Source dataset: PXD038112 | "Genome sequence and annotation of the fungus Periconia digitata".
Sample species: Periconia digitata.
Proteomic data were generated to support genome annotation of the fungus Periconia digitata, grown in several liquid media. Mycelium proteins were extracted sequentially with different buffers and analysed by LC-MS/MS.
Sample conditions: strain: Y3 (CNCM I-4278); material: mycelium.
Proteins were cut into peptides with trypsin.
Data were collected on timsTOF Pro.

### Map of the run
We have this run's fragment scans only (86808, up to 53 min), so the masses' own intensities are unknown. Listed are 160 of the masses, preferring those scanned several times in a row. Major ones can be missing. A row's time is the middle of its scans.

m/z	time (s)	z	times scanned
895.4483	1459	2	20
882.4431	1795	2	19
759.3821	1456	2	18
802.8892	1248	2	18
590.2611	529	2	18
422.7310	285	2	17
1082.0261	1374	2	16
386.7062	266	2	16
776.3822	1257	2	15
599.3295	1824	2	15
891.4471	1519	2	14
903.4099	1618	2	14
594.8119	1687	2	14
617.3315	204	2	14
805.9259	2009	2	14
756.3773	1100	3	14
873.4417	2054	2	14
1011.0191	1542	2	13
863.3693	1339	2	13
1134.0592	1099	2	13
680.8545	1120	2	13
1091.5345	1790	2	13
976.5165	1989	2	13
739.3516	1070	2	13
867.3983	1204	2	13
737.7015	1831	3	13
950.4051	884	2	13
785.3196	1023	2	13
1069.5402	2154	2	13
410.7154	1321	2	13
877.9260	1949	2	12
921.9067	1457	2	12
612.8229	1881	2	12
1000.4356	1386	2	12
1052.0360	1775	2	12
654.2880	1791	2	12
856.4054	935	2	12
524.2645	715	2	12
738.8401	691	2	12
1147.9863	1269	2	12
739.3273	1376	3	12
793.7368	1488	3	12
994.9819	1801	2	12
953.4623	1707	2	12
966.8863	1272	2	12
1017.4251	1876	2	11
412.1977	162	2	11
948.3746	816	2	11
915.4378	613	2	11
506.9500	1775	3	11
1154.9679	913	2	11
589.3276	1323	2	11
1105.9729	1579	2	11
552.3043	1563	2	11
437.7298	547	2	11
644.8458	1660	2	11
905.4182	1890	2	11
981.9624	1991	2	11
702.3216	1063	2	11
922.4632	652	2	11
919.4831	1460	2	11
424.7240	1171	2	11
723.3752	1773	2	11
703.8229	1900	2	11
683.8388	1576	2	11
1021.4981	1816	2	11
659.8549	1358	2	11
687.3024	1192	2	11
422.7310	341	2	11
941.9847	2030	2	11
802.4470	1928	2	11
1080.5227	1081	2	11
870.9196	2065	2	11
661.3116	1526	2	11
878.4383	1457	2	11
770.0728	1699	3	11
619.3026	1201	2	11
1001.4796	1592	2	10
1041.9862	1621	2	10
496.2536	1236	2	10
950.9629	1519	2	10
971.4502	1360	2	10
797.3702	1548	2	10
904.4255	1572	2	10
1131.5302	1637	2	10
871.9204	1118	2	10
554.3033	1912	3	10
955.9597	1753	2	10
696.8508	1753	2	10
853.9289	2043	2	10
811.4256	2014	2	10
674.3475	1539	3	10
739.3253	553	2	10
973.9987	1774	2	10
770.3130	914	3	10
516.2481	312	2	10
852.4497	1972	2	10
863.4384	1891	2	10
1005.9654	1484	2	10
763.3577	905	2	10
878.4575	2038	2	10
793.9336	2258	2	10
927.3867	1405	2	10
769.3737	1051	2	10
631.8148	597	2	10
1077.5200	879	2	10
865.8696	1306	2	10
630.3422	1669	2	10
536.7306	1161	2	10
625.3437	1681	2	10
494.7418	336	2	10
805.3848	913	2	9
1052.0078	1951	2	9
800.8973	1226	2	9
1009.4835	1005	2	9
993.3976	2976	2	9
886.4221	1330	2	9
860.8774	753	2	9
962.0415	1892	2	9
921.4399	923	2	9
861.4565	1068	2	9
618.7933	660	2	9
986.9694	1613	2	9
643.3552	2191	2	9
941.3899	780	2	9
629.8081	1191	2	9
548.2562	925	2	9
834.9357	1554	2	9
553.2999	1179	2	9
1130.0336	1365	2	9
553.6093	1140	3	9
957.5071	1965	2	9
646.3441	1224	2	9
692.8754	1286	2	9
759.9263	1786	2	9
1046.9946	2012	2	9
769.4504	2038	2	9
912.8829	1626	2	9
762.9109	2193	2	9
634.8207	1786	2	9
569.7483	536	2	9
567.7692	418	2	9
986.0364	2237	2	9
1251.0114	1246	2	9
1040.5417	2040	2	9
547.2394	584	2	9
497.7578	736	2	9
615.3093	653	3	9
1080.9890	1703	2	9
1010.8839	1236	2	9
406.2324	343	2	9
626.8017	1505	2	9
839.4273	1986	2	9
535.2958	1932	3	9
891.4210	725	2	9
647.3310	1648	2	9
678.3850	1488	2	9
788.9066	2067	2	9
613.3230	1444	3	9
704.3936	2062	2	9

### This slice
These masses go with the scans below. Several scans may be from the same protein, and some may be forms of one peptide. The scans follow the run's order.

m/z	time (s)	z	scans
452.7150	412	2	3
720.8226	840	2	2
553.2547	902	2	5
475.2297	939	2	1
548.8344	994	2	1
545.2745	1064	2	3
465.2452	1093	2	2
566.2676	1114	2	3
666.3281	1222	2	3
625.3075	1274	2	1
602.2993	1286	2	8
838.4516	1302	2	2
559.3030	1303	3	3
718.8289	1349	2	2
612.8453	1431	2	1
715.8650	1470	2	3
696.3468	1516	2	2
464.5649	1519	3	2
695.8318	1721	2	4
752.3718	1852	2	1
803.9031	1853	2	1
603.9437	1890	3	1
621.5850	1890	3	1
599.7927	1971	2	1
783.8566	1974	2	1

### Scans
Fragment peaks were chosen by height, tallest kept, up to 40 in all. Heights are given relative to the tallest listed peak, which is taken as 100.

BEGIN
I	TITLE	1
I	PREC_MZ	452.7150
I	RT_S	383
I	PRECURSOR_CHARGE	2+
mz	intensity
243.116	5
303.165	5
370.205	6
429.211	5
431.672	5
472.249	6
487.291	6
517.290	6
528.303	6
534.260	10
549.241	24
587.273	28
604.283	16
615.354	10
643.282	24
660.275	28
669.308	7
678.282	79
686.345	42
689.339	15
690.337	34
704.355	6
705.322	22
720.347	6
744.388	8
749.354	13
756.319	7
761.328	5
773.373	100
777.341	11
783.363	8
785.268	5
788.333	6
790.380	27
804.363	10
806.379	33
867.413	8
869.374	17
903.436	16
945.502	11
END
Match: MSVDNPNK (fairly high)
Fragment assignments: 472.249 is y4; 587.273 is y5; 669.308 is y6-NH3; 686.345 is y6; 773.373 is y7

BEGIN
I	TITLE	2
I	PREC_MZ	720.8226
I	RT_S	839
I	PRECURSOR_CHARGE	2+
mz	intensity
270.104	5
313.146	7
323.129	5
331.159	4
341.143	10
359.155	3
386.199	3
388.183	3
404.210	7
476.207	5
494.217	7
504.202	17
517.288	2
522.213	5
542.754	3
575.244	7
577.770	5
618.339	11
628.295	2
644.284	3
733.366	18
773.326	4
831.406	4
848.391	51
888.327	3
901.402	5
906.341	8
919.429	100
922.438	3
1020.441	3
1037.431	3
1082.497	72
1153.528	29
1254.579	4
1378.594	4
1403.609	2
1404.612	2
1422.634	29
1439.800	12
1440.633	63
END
Match: EGTAYADDTIQEK (high)
Fragment assignments: 270.104 is b3-H2O; 331.159 is a4; 341.143 is b4-H2O; 359.155 is b4; 386.199 is y3-H2O; 404.210 is y3; 494.217 is a5; 504.202 is b5-H2O; 517.288 is y4; 522.213 is b5; 575.244 is b6-H2O; 618.339 is y5; 733.366 is y6; 848.391 is y7; 906.341 is b9-H2O; 919.429 is y8; 1037.431 is b10; 1082.497 is y9; 1153.528 is y10; 1254.579 is y11; 1440.633 is precursor

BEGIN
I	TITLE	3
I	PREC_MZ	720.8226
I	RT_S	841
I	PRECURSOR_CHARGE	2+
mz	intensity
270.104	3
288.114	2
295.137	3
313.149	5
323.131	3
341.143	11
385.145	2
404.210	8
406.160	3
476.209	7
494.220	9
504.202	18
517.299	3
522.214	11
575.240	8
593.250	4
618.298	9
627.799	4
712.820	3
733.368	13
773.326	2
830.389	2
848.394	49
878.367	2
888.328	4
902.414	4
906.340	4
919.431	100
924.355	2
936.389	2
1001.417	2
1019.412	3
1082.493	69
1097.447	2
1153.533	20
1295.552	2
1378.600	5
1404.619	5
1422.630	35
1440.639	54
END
The same precursor as scan 2 and at about the same time. Shared peaks include scan 2's b5, y3, y4, y6, y7, y8, y9 and y10.
Match: EGTAYADDTIQEK (high)
Fragment assignments: 270.104 is b3-H2O; 288.114 is b3; 341.143 is b4-H2O; 404.210 is y3; 494.220 is a5; 504.202 is b5-H2O; 517.299 is y4; 522.214 is b5; 575.240 is b6-H2O; 593.250 is b6; 627.799 is y11 2+; 733.368 is y6; 830.389 is y7-H2O; 848.394 is y7; 902.414 is y8-NH3; 906.340 is b9-H2O; 919.431 is y8; 924.355 is b9; 1019.412 is b10-H2O; 1082.493 is y9; 1153.533 is y10; 1440.639 is precursor

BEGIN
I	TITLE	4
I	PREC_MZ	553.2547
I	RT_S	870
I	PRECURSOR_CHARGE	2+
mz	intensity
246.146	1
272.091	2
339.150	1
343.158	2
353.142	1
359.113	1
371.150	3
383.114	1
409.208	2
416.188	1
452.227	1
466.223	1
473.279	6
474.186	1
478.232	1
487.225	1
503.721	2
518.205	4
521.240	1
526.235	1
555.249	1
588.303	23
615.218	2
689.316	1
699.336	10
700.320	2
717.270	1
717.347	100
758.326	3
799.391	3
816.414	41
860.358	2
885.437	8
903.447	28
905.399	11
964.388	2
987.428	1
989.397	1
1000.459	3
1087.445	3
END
Match: DSSVEDNLAR (high)
Fragment assignments: 343.158 is DNL internal; 371.150 is b4-H2O; 452.227 is y8 2+; 473.279 is y4; 487.225 is y9-NH3 2+; 518.205 is b5; 588.303 is y5; 615.218 is b6-H2O; 699.336 is y6-H2O; 700.320 is y6-NH3; 717.347 is y6; 799.391 is y7-NH3; 816.414 is y7; 860.358 is b8; 885.437 is y8-H2O; 903.447 is y8

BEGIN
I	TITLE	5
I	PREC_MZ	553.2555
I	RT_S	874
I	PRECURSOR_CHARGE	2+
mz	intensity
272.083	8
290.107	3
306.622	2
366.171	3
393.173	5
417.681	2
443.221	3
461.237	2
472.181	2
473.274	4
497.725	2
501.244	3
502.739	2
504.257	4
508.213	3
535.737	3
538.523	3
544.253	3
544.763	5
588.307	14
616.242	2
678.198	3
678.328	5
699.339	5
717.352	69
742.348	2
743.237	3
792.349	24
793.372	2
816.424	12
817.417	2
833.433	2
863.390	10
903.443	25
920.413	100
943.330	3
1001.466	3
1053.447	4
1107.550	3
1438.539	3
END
Same precursor as scan 4 and at about the same time. Shared peaks include scan 4's y4, y5, y6, y7 and y8.
Match: DSSVEDNLAR (high)
Fragment assignments: 272.083 is b3-H2O; 443.221 is y8-H2O 2+; 473.274 is y4; 544.253 is precursor-H2O 2+; 588.307 is y5; 699.339 is y6-H2O; 717.352 is y6; 816.424 is y7; 903.443 is y8

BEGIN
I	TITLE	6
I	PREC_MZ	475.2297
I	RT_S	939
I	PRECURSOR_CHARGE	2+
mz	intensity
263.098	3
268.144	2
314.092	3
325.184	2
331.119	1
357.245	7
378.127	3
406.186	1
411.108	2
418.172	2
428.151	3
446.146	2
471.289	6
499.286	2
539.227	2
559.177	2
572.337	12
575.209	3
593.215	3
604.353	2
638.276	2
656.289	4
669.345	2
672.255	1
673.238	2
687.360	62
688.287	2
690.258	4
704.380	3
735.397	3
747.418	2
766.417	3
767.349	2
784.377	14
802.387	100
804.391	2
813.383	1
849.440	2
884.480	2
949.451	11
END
Match: FDDTNPIK (high)
Fragment assignments: 263.098 is b2; 325.184 is NPI internal; 331.119 is DTN internal; 357.245 is y3; 378.127 is b3; 446.146 is DDTN internal; 471.289 is y4; 572.337 is y5; 575.209 is b5-H2O; 593.215 is b5; 669.345 is y6-H2O; 672.255 is b6-H2O; 673.238 is b6-NH3; 687.360 is y6; 690.258 is b6; 784.377 is y7-H2O; 802.387 is y7; 949.451 is precursor

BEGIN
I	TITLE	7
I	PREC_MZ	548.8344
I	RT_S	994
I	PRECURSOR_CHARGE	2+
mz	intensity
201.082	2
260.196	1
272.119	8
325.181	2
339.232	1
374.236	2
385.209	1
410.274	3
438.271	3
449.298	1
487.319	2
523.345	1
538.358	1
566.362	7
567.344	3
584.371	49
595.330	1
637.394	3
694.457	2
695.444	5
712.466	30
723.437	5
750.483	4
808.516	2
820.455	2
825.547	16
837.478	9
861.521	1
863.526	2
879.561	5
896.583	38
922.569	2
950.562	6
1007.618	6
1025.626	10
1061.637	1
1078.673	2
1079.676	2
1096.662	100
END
Match: AEALKPLNLK (high)
Fragment assignments: 201.082 is b2; 260.196 is y2; 272.119 is b3; 374.236 is y3; 385.209 is b4; 410.274 is ALKP internal; 487.319 is y4; 567.344 is y5-NH3; 584.371 is y5; 695.444 is y6-NH3; 712.466 is y6; 723.437 is b7; 808.516 is y7-NH3; 820.455 is b8-NH3; 825.547 is y7; 837.478 is b8; 879.561 is y8-NH3; 896.583 is y8; 922.569 is a9; 950.562 is b9; 1007.618 is y9-H2O; 1025.626 is y9; 1096.662 is precursor

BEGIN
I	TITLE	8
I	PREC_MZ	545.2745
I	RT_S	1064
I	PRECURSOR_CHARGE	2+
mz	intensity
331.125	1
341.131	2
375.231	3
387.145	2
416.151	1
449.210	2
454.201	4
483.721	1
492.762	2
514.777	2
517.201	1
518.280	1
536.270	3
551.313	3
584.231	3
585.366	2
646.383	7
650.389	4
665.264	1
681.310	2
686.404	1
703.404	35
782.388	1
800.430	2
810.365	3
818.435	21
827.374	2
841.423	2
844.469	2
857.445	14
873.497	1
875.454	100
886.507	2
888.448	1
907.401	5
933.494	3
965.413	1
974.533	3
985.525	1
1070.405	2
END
Match: DVGDGTGIVTR (high)
Fragment assignments: 331.125 is GDGT internal; 375.231 is y3; 387.145 is b4; 536.270 is precursor-H2O 2+; 584.231 is b7-H2O; 646.383 is y6; 703.404 is y7; 800.430 is y8-H2O; 818.435 is y8; 857.445 is y9-H2O; 875.454 is y9; 974.533 is y10

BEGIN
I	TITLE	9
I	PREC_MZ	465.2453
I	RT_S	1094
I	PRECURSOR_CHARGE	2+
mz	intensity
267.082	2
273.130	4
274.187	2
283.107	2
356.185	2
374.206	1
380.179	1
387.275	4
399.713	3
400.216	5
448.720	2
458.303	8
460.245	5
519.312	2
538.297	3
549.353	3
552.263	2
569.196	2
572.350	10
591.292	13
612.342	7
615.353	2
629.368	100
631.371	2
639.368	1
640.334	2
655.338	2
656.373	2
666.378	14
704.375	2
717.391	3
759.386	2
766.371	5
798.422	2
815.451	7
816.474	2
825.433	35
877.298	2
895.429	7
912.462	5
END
Match: NWGNAIVR (high)
Fragment assignments: 273.130 is a2; 274.187 is y2; 387.275 is y3; 399.713 is y7-NH3 2+; 458.303 is y4; 572.350 is y5; 612.342 is y6-NH3; 629.368 is y6; 798.422 is y7-NH3; 815.451 is y7

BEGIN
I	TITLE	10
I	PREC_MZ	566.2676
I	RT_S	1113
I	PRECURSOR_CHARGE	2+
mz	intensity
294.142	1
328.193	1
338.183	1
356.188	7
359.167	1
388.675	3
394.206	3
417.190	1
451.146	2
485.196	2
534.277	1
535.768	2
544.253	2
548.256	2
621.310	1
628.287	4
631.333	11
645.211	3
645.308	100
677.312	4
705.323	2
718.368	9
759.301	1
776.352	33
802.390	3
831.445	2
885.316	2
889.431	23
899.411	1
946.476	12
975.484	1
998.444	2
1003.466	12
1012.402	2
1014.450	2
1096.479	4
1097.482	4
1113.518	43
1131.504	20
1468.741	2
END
Match: QNLMPNVC(+57.02)R (high)
Fragment assignments: 328.193 is a3; 338.183 is b3-H2O; 356.188 is b3; 388.675 is y6 2+; 417.190 is y3-NH3; 548.256 is y4; 628.287 is y5-NH3; 645.308 is y5; 776.352 is y6; 889.431 is y7; 1003.466 is y8

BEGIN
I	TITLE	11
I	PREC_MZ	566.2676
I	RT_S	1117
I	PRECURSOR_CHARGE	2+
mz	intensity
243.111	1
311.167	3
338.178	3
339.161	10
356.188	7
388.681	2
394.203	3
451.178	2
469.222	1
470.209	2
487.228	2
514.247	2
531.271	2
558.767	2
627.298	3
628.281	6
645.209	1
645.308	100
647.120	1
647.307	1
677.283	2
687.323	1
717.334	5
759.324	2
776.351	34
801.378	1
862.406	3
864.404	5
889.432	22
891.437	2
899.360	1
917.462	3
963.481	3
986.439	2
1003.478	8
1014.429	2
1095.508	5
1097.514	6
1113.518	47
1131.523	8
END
The same precursor as scan 10 and at about the same time. The peaks in common include that scan's b3, y5, y6, y6 2+, y7 and y8.
Match: QNLMPNVC(+57.02)R (high)
Fragment assignments: 243.111 is b2; 311.167 is PNV internal; 338.178 is b3-H2O; 339.161 is b3-NH3; 356.188 is b3; 388.681 is y6 2+; 469.222 is b4-H2O; 470.209 is b4-NH3; 487.228 is b4; 628.281 is y5-NH3; 645.308 is y5; 759.324 is y6-NH3; 776.351 is y6; 889.432 is y7; 986.439 is y8-NH3; 1003.478 is y8

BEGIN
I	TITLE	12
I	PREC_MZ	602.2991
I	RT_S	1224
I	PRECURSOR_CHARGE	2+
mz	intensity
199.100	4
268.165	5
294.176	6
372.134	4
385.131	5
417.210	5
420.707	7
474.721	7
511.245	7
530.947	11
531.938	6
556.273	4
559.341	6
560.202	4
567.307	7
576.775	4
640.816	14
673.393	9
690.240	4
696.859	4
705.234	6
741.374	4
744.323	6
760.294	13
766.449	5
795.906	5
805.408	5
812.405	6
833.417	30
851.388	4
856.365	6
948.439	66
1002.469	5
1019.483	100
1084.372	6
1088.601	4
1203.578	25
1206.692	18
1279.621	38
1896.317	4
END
Match: ALADC(+57.02)NVAELK (high)
Fragment assignments: 417.210 is y7 2+; 474.721 is y8 2+; 559.341 is y5; 673.393 is y6; 744.323 is b7; 833.417 is y7; 948.439 is y8; 1002.469 is y9-NH3; 1019.483 is y9

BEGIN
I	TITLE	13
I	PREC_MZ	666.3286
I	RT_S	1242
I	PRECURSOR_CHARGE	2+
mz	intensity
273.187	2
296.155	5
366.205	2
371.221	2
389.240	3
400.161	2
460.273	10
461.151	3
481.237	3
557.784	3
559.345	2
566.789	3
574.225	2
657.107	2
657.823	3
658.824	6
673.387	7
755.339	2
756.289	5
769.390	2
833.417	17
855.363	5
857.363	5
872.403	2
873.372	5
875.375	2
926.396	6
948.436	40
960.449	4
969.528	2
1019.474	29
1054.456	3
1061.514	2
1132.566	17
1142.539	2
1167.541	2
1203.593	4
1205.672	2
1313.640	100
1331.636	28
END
Against scan 12, the neutral mass is about 128.06 Da heavier. The peaks in common include that scan's y5, y6, y7, y8 and y9.
Match: QALADC(+57.02)NVAELK (high)
Fragment assignments: 296.155 is b3-NH3; 389.240 is y3; 460.273 is y4; 481.237 is b5-H2O; 557.784 is y10-H2O 2+; 559.345 is y5; 566.789 is y10 2+; 657.823 is precursor-NH3 2+; 673.387 is y6; 756.289 is b7-NH3; 833.417 is y7; 855.363 is b8-NH3; 872.403 is b8; 926.396 is b9-NH3; 948.436 is y8; 1019.474 is y9; 1054.456 is b10-H2O; 1132.566 is y10; 1167.541 is b11-H2O; 1203.593 is y11

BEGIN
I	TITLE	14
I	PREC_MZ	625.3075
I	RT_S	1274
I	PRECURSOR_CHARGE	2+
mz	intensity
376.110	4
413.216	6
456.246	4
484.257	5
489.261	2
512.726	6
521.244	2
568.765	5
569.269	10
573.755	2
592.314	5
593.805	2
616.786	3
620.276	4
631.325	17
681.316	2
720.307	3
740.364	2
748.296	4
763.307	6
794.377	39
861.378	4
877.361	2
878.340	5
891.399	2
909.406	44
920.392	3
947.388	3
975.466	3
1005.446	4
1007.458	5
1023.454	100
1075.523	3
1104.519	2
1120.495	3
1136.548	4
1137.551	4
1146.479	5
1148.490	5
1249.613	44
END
Match: LLNDYFAHEK (high)
Fragment assignments: 413.216 is y3; 456.246 is b4; 484.257 is y4; 568.765 is y9 2+; 631.325 is y5; 794.377 is y6; 891.399 is y7-H2O; 909.406 is y7; 1005.446 is y8-H2O; 1023.454 is y8; 1136.548 is y9; 1137.551 is y9 isotope

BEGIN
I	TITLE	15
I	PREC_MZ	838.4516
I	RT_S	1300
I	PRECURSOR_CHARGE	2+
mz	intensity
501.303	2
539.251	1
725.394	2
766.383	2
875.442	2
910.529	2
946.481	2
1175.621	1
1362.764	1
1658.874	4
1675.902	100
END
Match: NISHSINPLAQPSGLK (low)
Fragment assignments: 501.303 is y5; 539.251 is b5; 766.383 is b7; 910.529 is y9; 1175.621 is b11; 1675.902 is precursor

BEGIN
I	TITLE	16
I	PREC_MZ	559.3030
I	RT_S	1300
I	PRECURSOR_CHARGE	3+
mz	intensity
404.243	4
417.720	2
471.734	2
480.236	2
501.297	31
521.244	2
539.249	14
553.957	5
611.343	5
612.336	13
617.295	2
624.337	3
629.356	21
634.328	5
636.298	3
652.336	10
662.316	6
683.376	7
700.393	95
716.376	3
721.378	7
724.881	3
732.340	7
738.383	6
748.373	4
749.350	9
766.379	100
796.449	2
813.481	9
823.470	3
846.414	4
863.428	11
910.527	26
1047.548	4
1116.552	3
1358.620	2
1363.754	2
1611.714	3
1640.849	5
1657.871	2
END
Match: NISHSINPLAQPSGLK (high)
Fragment assignments: 404.243 is y4; 501.297 is y5; 521.244 is b5-H2O; 539.249 is b5; 611.343 is y6-H2O; 624.337 is a6; 629.356 is y6; 634.328 is b6-H2O; 652.336 is b6; 700.393 is y7; 716.376 is y14-NH3 2+; 738.383 is a7; 748.373 is b7-H2O; 749.350 is b7-NH3; 766.379 is b7; 796.449 is y8-NH3; 813.481 is y8; 863.428 is b8; 910.527 is y9; 1047.548 is b10

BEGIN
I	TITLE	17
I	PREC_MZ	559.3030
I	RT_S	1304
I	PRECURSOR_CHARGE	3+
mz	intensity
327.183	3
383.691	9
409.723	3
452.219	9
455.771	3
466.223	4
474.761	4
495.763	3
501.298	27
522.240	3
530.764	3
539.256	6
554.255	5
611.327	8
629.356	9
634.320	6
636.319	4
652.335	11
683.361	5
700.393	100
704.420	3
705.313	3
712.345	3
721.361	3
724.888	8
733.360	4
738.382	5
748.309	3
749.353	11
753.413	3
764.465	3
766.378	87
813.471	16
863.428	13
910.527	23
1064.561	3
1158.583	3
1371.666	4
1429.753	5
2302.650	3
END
The same precursor as scan 16 and at about the same time. Shared peaks include scan 16's b6, b7, b8, y5, y6, y7, y8 and y9.
Match: NISHSINPLAQPSGLK (high)
Fragment assignments: 383.691 is b7 2+; 452.219 is b4; 455.771 is y9 2+; 501.298 is y5; 539.256 is b5; 629.356 is y6; 634.320 is b6-H2O; 652.335 is b6; 683.361 is y7-NH3; 700.393 is y7; 724.888 is y14 2+; 738.382 is a7; 749.353 is b7-NH3; 766.378 is b7; 813.471 is y8; 863.428 is b8; 910.527 is y9; 1158.583 is b11-NH3

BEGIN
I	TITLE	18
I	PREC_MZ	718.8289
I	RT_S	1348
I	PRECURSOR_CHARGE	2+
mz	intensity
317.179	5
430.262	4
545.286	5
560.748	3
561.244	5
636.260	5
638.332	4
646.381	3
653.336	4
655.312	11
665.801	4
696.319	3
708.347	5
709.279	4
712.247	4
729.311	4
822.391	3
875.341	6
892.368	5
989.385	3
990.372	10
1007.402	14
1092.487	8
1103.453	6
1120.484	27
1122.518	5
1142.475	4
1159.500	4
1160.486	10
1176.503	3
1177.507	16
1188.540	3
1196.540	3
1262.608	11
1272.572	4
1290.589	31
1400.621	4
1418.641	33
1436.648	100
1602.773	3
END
Match: QKDDGANYDIGLQ (high)
Fragment assignments: 317.179 is y3; 430.262 is y4; 545.286 is y5; 560.748 is b10 2+; 708.347 is y6; 729.311 is b7; 822.391 is y7; 875.341 is b8-NH3; 892.368 is b8; 989.385 is b9-H2O; 990.372 is b9-NH3; 1007.402 is b9; 1092.487 is a10; 1103.453 is b10-NH3; 1120.484 is b10; 1159.500 is b11-H2O; 1160.486 is b11-NH3; 1177.507 is b11; 1272.572 is b12-H2O; 1290.589 is b12; 1436.648 is precursor

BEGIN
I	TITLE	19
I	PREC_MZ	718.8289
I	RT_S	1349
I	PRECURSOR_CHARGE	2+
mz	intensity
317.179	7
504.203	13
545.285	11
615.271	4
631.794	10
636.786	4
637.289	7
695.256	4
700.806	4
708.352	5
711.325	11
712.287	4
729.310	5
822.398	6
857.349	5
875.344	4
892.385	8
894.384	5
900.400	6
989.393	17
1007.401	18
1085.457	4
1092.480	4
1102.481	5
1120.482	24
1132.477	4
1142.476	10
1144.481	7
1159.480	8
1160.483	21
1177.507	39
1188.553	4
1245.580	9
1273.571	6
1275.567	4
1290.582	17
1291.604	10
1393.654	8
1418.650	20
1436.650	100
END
Same precursor as scan 18 and at about the same time. Shared peaks include scan 18's b9, b10, b11, b12, y3, y5, y6 and y7.
Match: QKDDGANYDIGLQ (high)
Fragment assignments: 317.179 is y3; 504.203 is b9 2+; 545.285 is y5; 615.271 is b6; 636.786 is b12-H2O 2+; 637.289 is b12-NH3 2+; 708.352 is y6; 712.287 is b7-NH3; 729.310 is b7; 822.398 is y7; 875.344 is b8-NH3; 892.385 is b8; 989.393 is b9-H2O; 1007.401 is b9; 1102.481 is b10-H2O; 1120.482 is b10; 1159.480 is b11-H2O; 1160.483 is b11-NH3; 1177.507 is b11; 1273.571 is b12-NH3; 1290.582 is b12; 1436.650 is precursor

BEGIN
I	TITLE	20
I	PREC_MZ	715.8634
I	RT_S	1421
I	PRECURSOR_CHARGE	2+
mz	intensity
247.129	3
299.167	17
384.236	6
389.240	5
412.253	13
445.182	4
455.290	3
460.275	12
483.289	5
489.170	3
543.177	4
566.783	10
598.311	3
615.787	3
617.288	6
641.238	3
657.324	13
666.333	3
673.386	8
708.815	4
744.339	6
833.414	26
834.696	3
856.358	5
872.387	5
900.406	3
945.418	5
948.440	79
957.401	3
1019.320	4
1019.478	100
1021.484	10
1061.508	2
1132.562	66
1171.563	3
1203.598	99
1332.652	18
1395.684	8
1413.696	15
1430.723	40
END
Compared with scan 13, the neutral mass is about 99.07 Da heavier. Recurring here: that scan's y4, y6, y7, y8, y9, y10, y10 2+ and y11.
Match: VQALADC(+57.02)NVAELK (high)
Fragment assignments: 299.167 is b3; 389.240 is y3; 412.253 is b4; 445.182 is C(+57.02)NVA internal; 460.275 is y4; 483.289 is b5; 489.170 is DC(+57.02)NV internal; 566.783 is y10 2+; 598.311 is b6; 657.324 is y12-H2O 2+; 666.333 is y12 2+; 673.386 is y6; 833.414 is y7; 872.387 is b8; 948.440 is y8; 1019.478 is y9; 1132.562 is y10; 1203.598 is y11; 1430.723 is precursor

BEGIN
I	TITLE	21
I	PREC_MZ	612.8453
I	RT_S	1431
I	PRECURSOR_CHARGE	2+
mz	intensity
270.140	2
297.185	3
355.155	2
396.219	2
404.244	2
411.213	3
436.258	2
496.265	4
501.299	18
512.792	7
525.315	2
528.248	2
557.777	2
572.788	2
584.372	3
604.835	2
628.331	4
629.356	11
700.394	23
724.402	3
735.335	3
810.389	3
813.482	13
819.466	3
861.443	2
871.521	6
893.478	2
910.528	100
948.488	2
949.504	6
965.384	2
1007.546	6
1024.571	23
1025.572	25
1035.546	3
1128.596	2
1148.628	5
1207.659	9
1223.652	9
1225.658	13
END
Compared with scan 16, this peptide measures about 451.21 Da lighter. Recurring here: scan 16's y4, y5, y6, y7, y8 and y9.
Match: SINPLAQPSGLK (high)
Fragment assignments: 396.219 is NPLA internal; 404.244 is y4; 501.299 is y5; 512.792 is y10 2+; 629.356 is y6; 700.394 is y7; 724.402 is b7; 813.482 is y8; 910.528 is y9; 1007.546 is y10-NH3; 1024.571 is y10; 1025.572 is y10 isotope

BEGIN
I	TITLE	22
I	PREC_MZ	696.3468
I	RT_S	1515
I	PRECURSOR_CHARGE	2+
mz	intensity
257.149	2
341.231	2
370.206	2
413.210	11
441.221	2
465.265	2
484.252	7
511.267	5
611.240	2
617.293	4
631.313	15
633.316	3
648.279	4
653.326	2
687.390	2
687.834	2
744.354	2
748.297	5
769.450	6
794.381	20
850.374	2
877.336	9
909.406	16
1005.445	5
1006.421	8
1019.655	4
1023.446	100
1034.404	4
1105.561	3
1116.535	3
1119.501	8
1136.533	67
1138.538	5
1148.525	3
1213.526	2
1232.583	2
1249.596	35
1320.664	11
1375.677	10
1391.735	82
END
Compared with scan 14, this peptide measures about 142.08 Da heavier. Recurring here: scan 14's y3, y4, y5, y6, y7, y8 and y9.
Match: AALLNDYFAHEK (high)
Fragment assignments: 413.210 is y3; 484.252 is y4; 631.313 is y5; 687.834 is precursor-NH3 2+; 744.354 is b7-NH3; 794.381 is y6; 909.406 is y7; 1005.445 is y8-H2O; 1006.421 is y8-NH3; 1023.446 is y8; 1116.535 is b10; 1119.501 is y9-NH3; 1136.533 is y9; 1232.583 is y10-NH3; 1320.664 is y11

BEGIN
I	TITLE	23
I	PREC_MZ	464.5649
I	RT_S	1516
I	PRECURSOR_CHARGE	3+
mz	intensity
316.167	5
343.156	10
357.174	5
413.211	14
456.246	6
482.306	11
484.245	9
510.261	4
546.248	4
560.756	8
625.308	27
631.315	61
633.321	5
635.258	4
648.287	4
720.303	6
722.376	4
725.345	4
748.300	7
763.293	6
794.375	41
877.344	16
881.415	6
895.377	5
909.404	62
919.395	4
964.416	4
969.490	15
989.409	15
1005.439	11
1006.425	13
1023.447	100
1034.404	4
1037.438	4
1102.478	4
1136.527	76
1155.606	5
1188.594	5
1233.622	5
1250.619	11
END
The same neutral mass as scan 22, in a different charge state and at about the same time. Shared peaks include that scan's y3, y4, y5, y6, y7, y8 and y9.
Match: AALLNDYFAHEK (high)
Fragment assignments: 343.156 is LND internal; 413.211 is y3; 484.245 is y4; 625.308 is y10 2+; 631.315 is y5; 794.375 is y6; 909.404 is y7; 1005.439 is y8-H2O; 1006.425 is y8-NH3; 1023.447 is y8; 1136.527 is y9

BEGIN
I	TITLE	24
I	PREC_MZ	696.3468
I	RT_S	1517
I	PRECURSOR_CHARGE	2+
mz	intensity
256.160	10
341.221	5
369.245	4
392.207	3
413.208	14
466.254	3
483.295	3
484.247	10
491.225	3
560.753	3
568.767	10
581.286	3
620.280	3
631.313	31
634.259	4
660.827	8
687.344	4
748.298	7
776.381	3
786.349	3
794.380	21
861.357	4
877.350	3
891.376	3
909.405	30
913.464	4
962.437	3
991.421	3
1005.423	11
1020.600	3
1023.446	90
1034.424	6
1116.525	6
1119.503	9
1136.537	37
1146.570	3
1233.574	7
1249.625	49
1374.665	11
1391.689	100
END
Same precursor as scan 22 and at about the same time. The peaks in common include scan 22's b10, y3, y4, y5, y6, y7, y8 and y9.
Match: AALLNDYFAHEK (high)
Fragment assignments: 256.160 is b3; 369.245 is b4; 413.208 is y3; 466.254 is b5-NH3; 483.295 is b5; 484.247 is y4; 568.767 is y9 2+; 581.286 is b6-NH3; 631.313 is y5; 660.827 is y11 2+; 687.344 is precursor-H2O 2+; 776.381 is y6-H2O; 794.380 is y6; 891.376 is y7-H2O; 909.405 is y7; 962.437 is b9-NH3; 1005.423 is y8-H2O; 1023.446 is y8; 1116.525 is b10; 1119.503 is y9-NH3; 1136.537 is y9; 1249.625 is y10; 1391.689 is precursor

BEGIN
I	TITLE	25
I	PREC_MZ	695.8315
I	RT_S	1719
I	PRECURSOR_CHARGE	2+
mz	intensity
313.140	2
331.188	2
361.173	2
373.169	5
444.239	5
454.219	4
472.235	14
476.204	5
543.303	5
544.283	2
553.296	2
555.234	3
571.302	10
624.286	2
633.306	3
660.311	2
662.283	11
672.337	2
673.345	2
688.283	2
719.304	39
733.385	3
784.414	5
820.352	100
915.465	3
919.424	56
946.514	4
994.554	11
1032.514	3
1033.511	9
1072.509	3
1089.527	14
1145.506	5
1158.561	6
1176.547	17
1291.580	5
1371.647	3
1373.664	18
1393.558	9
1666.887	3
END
Match: VDSGLVTGWDDAR (high)
Fragment assignments: 361.173 is y3; 373.169 is DSGL internal; 444.239 is a5; 454.219 is b5-H2O; 472.235 is b5; 476.204 is y4; 553.296 is b6-H2O; 571.302 is b6; 662.283 is y5; 672.337 is b7; 719.304 is y6; 820.352 is y7; 915.465 is b9; 919.424 is y8; 1032.514 is y9; 1072.509 is y10-NH3; 1089.527 is y10; 1145.506 is b11; 1158.561 is y11-H2O; 1176.547 is y11; 1291.580 is y12

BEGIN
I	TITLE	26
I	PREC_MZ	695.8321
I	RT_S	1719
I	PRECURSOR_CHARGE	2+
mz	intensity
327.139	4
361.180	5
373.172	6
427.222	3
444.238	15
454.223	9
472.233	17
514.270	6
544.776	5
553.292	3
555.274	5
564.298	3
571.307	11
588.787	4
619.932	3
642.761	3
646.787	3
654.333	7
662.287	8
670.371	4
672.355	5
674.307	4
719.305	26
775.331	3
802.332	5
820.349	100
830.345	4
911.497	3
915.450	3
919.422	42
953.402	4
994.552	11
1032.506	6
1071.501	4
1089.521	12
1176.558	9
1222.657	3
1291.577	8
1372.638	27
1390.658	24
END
Same precursor as scan 25 and at about the same time. Recurring here: scan 25's y5, y6, y7, y8, y9, y10, y11 and y12.
Match: VDSGLVTGWDDAR (high)
Fragment assignments: 361.180 is y3; 373.172 is DSGL internal; 454.223 is b5-H2O; 472.233 is b5; 553.292 is b6-H2O; 571.307 is b6; 588.787 is y11 2+; 654.333 is b7-H2O; 662.287 is y5; 672.355 is b7; 719.305 is y6; 802.332 is y7-H2O; 820.349 is y7; 915.450 is b9; 919.422 is y8; 1032.506 is y9; 1071.501 is y10-H2O; 1089.521 is y10; 1176.558 is y11; 1291.577 is y12; 1390.658 is precursor

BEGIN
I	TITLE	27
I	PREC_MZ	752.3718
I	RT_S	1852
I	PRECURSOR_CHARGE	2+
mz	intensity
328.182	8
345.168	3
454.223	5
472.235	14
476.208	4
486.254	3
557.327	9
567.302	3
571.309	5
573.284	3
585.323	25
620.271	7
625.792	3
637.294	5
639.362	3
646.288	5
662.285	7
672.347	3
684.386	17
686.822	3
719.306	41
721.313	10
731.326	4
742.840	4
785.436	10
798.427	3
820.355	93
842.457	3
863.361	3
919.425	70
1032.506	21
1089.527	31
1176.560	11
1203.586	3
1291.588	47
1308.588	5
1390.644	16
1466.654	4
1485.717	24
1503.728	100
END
Against scan 26, this peptide measures about 113.08 Da heavier. Shared peaks include that scan's y5, y6, y7, y8, y9, y10, y11 and y12. Moved by the same mass: scan 26's b5 to 585.323 (b6 here), b6 to 684.386 (b7 here), b7 to 785.436 (b8 here).
Match: IVDSGLVTGWDDAR (high)
Fragment assignments: 328.182 is b3; 454.223 is b5-H2O; 472.235 is b5; 476.208 is y4; 557.327 is a6; 585.323 is b6; 637.294 is y12-H2O 2+; 646.288 is y12 2+; 662.285 is y5; 684.386 is b7; 686.822 is y13-H2O 2+; 719.306 is y6; 785.436 is b8; 820.355 is y7; 842.457 is b9; 919.425 is y8; 1032.506 is y9; 1089.527 is y10; 1176.560 is y11; 1291.588 is y12; 1390.644 is y13; 1503.728 is precursor

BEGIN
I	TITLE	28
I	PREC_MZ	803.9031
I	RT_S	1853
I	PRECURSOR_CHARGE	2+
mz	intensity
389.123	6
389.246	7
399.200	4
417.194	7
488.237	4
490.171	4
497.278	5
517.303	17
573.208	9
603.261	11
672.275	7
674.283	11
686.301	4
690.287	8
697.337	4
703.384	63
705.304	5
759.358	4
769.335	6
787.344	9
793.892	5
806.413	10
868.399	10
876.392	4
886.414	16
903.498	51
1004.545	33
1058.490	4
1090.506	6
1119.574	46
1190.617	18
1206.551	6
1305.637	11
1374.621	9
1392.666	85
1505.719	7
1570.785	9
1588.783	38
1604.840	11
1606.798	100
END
Match: TISDADTTVWQTIR (high)
Fragment assignments: 389.246 is y3; 417.194 is b4; 488.237 is b5; 517.303 is y4; 603.261 is b6; 686.301 is b7-H2O; 703.384 is y5; 787.344 is b8-H2O; 886.414 is b9-H2O; 903.498 is y7; 1004.545 is y8; 1090.506 is b10; 1119.574 is y9; 1190.617 is y10; 1305.637 is y11; 1392.666 is y12; 1606.798 is precursor

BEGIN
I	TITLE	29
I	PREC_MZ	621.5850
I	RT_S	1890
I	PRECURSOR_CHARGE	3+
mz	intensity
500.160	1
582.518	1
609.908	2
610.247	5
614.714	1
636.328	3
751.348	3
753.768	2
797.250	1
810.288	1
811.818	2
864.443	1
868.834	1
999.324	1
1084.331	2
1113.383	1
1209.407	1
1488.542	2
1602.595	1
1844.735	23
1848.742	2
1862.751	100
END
Match: DKLEEEDSLDDFLNK with an iron(III) ion in place of three protons (+52.911 Da); the site is not settled (low)
Fragment assignments: 500.160 is b8 2+; 636.328 is y5; 751.348 is y6; 753.768 is y12 2+; 797.250 is b6; 864.443 is y7; 999.324 is b8; 1209.407 is b10-H2O; 1488.542 is y12-H2O; 1602.595 is b13; 1862.751 is precursor

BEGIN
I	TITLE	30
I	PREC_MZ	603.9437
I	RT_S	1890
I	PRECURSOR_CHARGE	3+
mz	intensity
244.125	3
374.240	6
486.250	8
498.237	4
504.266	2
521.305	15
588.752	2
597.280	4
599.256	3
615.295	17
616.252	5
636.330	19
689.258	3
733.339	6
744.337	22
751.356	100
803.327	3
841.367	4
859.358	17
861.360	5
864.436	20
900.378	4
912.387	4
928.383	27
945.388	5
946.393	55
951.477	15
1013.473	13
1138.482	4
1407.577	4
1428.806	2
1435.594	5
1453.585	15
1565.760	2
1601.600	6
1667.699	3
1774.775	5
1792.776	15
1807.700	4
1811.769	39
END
Match: DKLEEEDSLDDFLNK (high)
Fragment assignments: 244.125 is b2; 374.240 is y3; 486.250 is b4; 521.305 is y4; 597.280 is b5-H2O; 615.295 is b5; 636.330 is y5; 733.339 is y6-H2O; 744.337 is b6; 751.356 is y6; 841.367 is b7-H2O; 859.358 is b7; 864.436 is y7; 928.383 is b8-H2O; 946.393 is b8; 951.477 is y8; 1435.594 is y12-H2O

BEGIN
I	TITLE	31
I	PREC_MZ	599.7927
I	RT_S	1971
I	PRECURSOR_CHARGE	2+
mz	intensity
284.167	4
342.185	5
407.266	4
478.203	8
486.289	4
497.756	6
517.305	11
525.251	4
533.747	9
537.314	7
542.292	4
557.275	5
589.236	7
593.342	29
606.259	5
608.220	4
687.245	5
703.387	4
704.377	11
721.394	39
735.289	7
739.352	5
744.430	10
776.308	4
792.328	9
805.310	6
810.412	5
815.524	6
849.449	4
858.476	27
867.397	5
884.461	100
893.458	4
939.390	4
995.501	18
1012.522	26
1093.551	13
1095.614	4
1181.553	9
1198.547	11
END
Match: DAQYQWFIK (high)
Fragment assignments: 407.266 is y3; 478.203 is YQW internal; 542.292 is y8 2+; 589.236 is b5-NH3; 593.342 is y4; 606.259 is b5; 704.377 is y5-NH3; 721.394 is y5; 792.328 is b6; 884.461 is y6; 939.390 is b7; 995.501 is y7-NH3; 1012.522 is y7

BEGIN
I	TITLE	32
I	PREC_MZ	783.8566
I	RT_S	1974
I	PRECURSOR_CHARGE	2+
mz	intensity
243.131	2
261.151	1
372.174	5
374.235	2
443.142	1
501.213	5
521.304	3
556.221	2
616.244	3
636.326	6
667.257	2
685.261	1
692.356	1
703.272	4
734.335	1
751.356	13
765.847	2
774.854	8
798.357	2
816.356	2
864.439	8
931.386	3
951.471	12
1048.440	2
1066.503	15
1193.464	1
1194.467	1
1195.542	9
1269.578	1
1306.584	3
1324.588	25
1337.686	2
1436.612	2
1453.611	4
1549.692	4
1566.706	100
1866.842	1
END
Relative to scan 30, this peptide measures about 243.11 Da lighter. Recurring here: that scan's y3, y4, y5, y6, y7 and y8. Shifted by that mass: scan 30's b5 to 372.174 (b3 here), b7 to 616.244 (b5 here), b8 to 703.272 (b6 here).
Match: LEEEDSLDDFLNK (high)
Fragment assignments: 243.131 is b2; 261.151 is y2; 372.174 is b3; 374.235 is y3; 501.213 is b4; 521.304 is y4; 616.244 is b5; 636.326 is y5; 685.261 is b6-H2O; 703.272 is b6; 734.335 is y6-NH3; 751.356 is y6; 774.854 is precursor-H2O 2+; 798.357 is b7-H2O; 816.356 is b7; 864.439 is y7; 931.386 is b8; 951.471 is y8; 1066.503 is y9; 1193.464 is b10; 1194.467 is b10 isotope; 1195.542 is y10; 1306.584 is b11; 1324.588 is y11; 1436.612 is y12-NH3; 1453.611 is y12; 1566.706 is precursor

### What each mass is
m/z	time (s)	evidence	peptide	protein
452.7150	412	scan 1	MSVDNPNK	glutamate--tRNA ligase (A0A9W4XIS9)
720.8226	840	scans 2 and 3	EGTAYADDTIQEK	glutamate--tRNA ligase (A0A9W4XIS9)
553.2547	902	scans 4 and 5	DSSVEDNLAR	glutamate--tRNA ligase (A0A9W4XIS9)
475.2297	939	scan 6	FDDTNPIK	glutamate--tRNA ligase (A0A9W4XIS9)
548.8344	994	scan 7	AEALKPLNLK	glutamate--tRNA ligase (A0A9W4XIS9)
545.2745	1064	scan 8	DVGDGTGIVTR	glutamate--tRNA ligase (A0A9W4XIS9)
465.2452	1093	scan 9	NWGNAIVR	glutamate--tRNA ligase (A0A9W4XIS9)
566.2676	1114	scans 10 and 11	QNLMPNVC(+57.02)R	glutamate--tRNA ligase (A0A9W4XIS9)
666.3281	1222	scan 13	QALADC(+57.02)NVAELK	glutamate--tRNA ligase (A0A9W4XIS9)
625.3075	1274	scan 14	LLNDYFAHEK	glutamate--tRNA ligase (A0A9W4XIS9)
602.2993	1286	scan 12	ALADC(+57.02)NVAELK	glutamate--tRNA ligase (A0A9W4XIS9)
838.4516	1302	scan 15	NISHSINPLAQPSGLK (uncertain)	glutamate--tRNA ligase (A0A9W4XIS9), if the peptide is right
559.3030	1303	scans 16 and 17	NISHSINPLAQPSGLK	glutamate--tRNA ligase (A0A9W4XIS9)
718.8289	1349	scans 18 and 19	QKDDGANYDIGLQ	glutamate--tRNA ligase (A0A9W4XIS9)
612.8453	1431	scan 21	SINPLAQPSGLK	glutamate--tRNA ligase (A0A9W4XIS9)
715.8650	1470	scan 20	VQALADC(+57.02)NVAELK	glutamate--tRNA ligase (A0A9W4XIS9)
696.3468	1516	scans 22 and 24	AALLNDYFAHEK	glutamate--tRNA ligase (A0A9W4XIS9)
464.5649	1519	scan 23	AALLNDYFAHEK	glutamate--tRNA ligase (A0A9W4XIS9)
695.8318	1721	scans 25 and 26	VDSGLVTGWDDAR	glutamate--tRNA ligase (A0A9W4XIS9)
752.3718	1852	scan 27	IVDSGLVTGWDDAR	glutamate--tRNA ligase (A0A9W4XIS9)
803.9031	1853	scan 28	TISDADTTVWQTIR	glutamate--tRNA ligase (A0A9W4XIS9)
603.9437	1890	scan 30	DKLEEEDSLDDFLNK	glutamate--tRNA ligase (A0A9W4XIS9)
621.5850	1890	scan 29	DKLEEEDSLDDFLNK plus an iron(III) ion in place of three protons (+52.911 Da), site not determined (only a guess)	glutamate--tRNA ligase (A0A9W4XIS9), if the peptide is right
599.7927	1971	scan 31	DAQYQWFIK	glutamate--tRNA ligase (A0A9W4XIS9)
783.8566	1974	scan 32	LEEEDSLDDFLNK	glutamate--tRNA ligase (A0A9W4XIS9)

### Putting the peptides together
- Scans 1, 2, 3, 4, 5, 6, 7, 8, 9, 10, 11, 12, 13, 14, 16, 17, 18, 19, 20, 21, 22, 23, 24, 25, 26, 27, 28, 30, 31 and 32: 22 peptides of glutamate--tRNA ligase (PDIGIT_LOCUS3067, A0A9W4XIS9). These scans cover residues 72-81, 104-117, 128-136, 165-188, 204-215, 224-231, 274-286, 301-310, 330-337, 391-399, 429-442, 560-583, 629-643 and 649-661 of its 695 residues. Scans 15 and 29 may belong here too.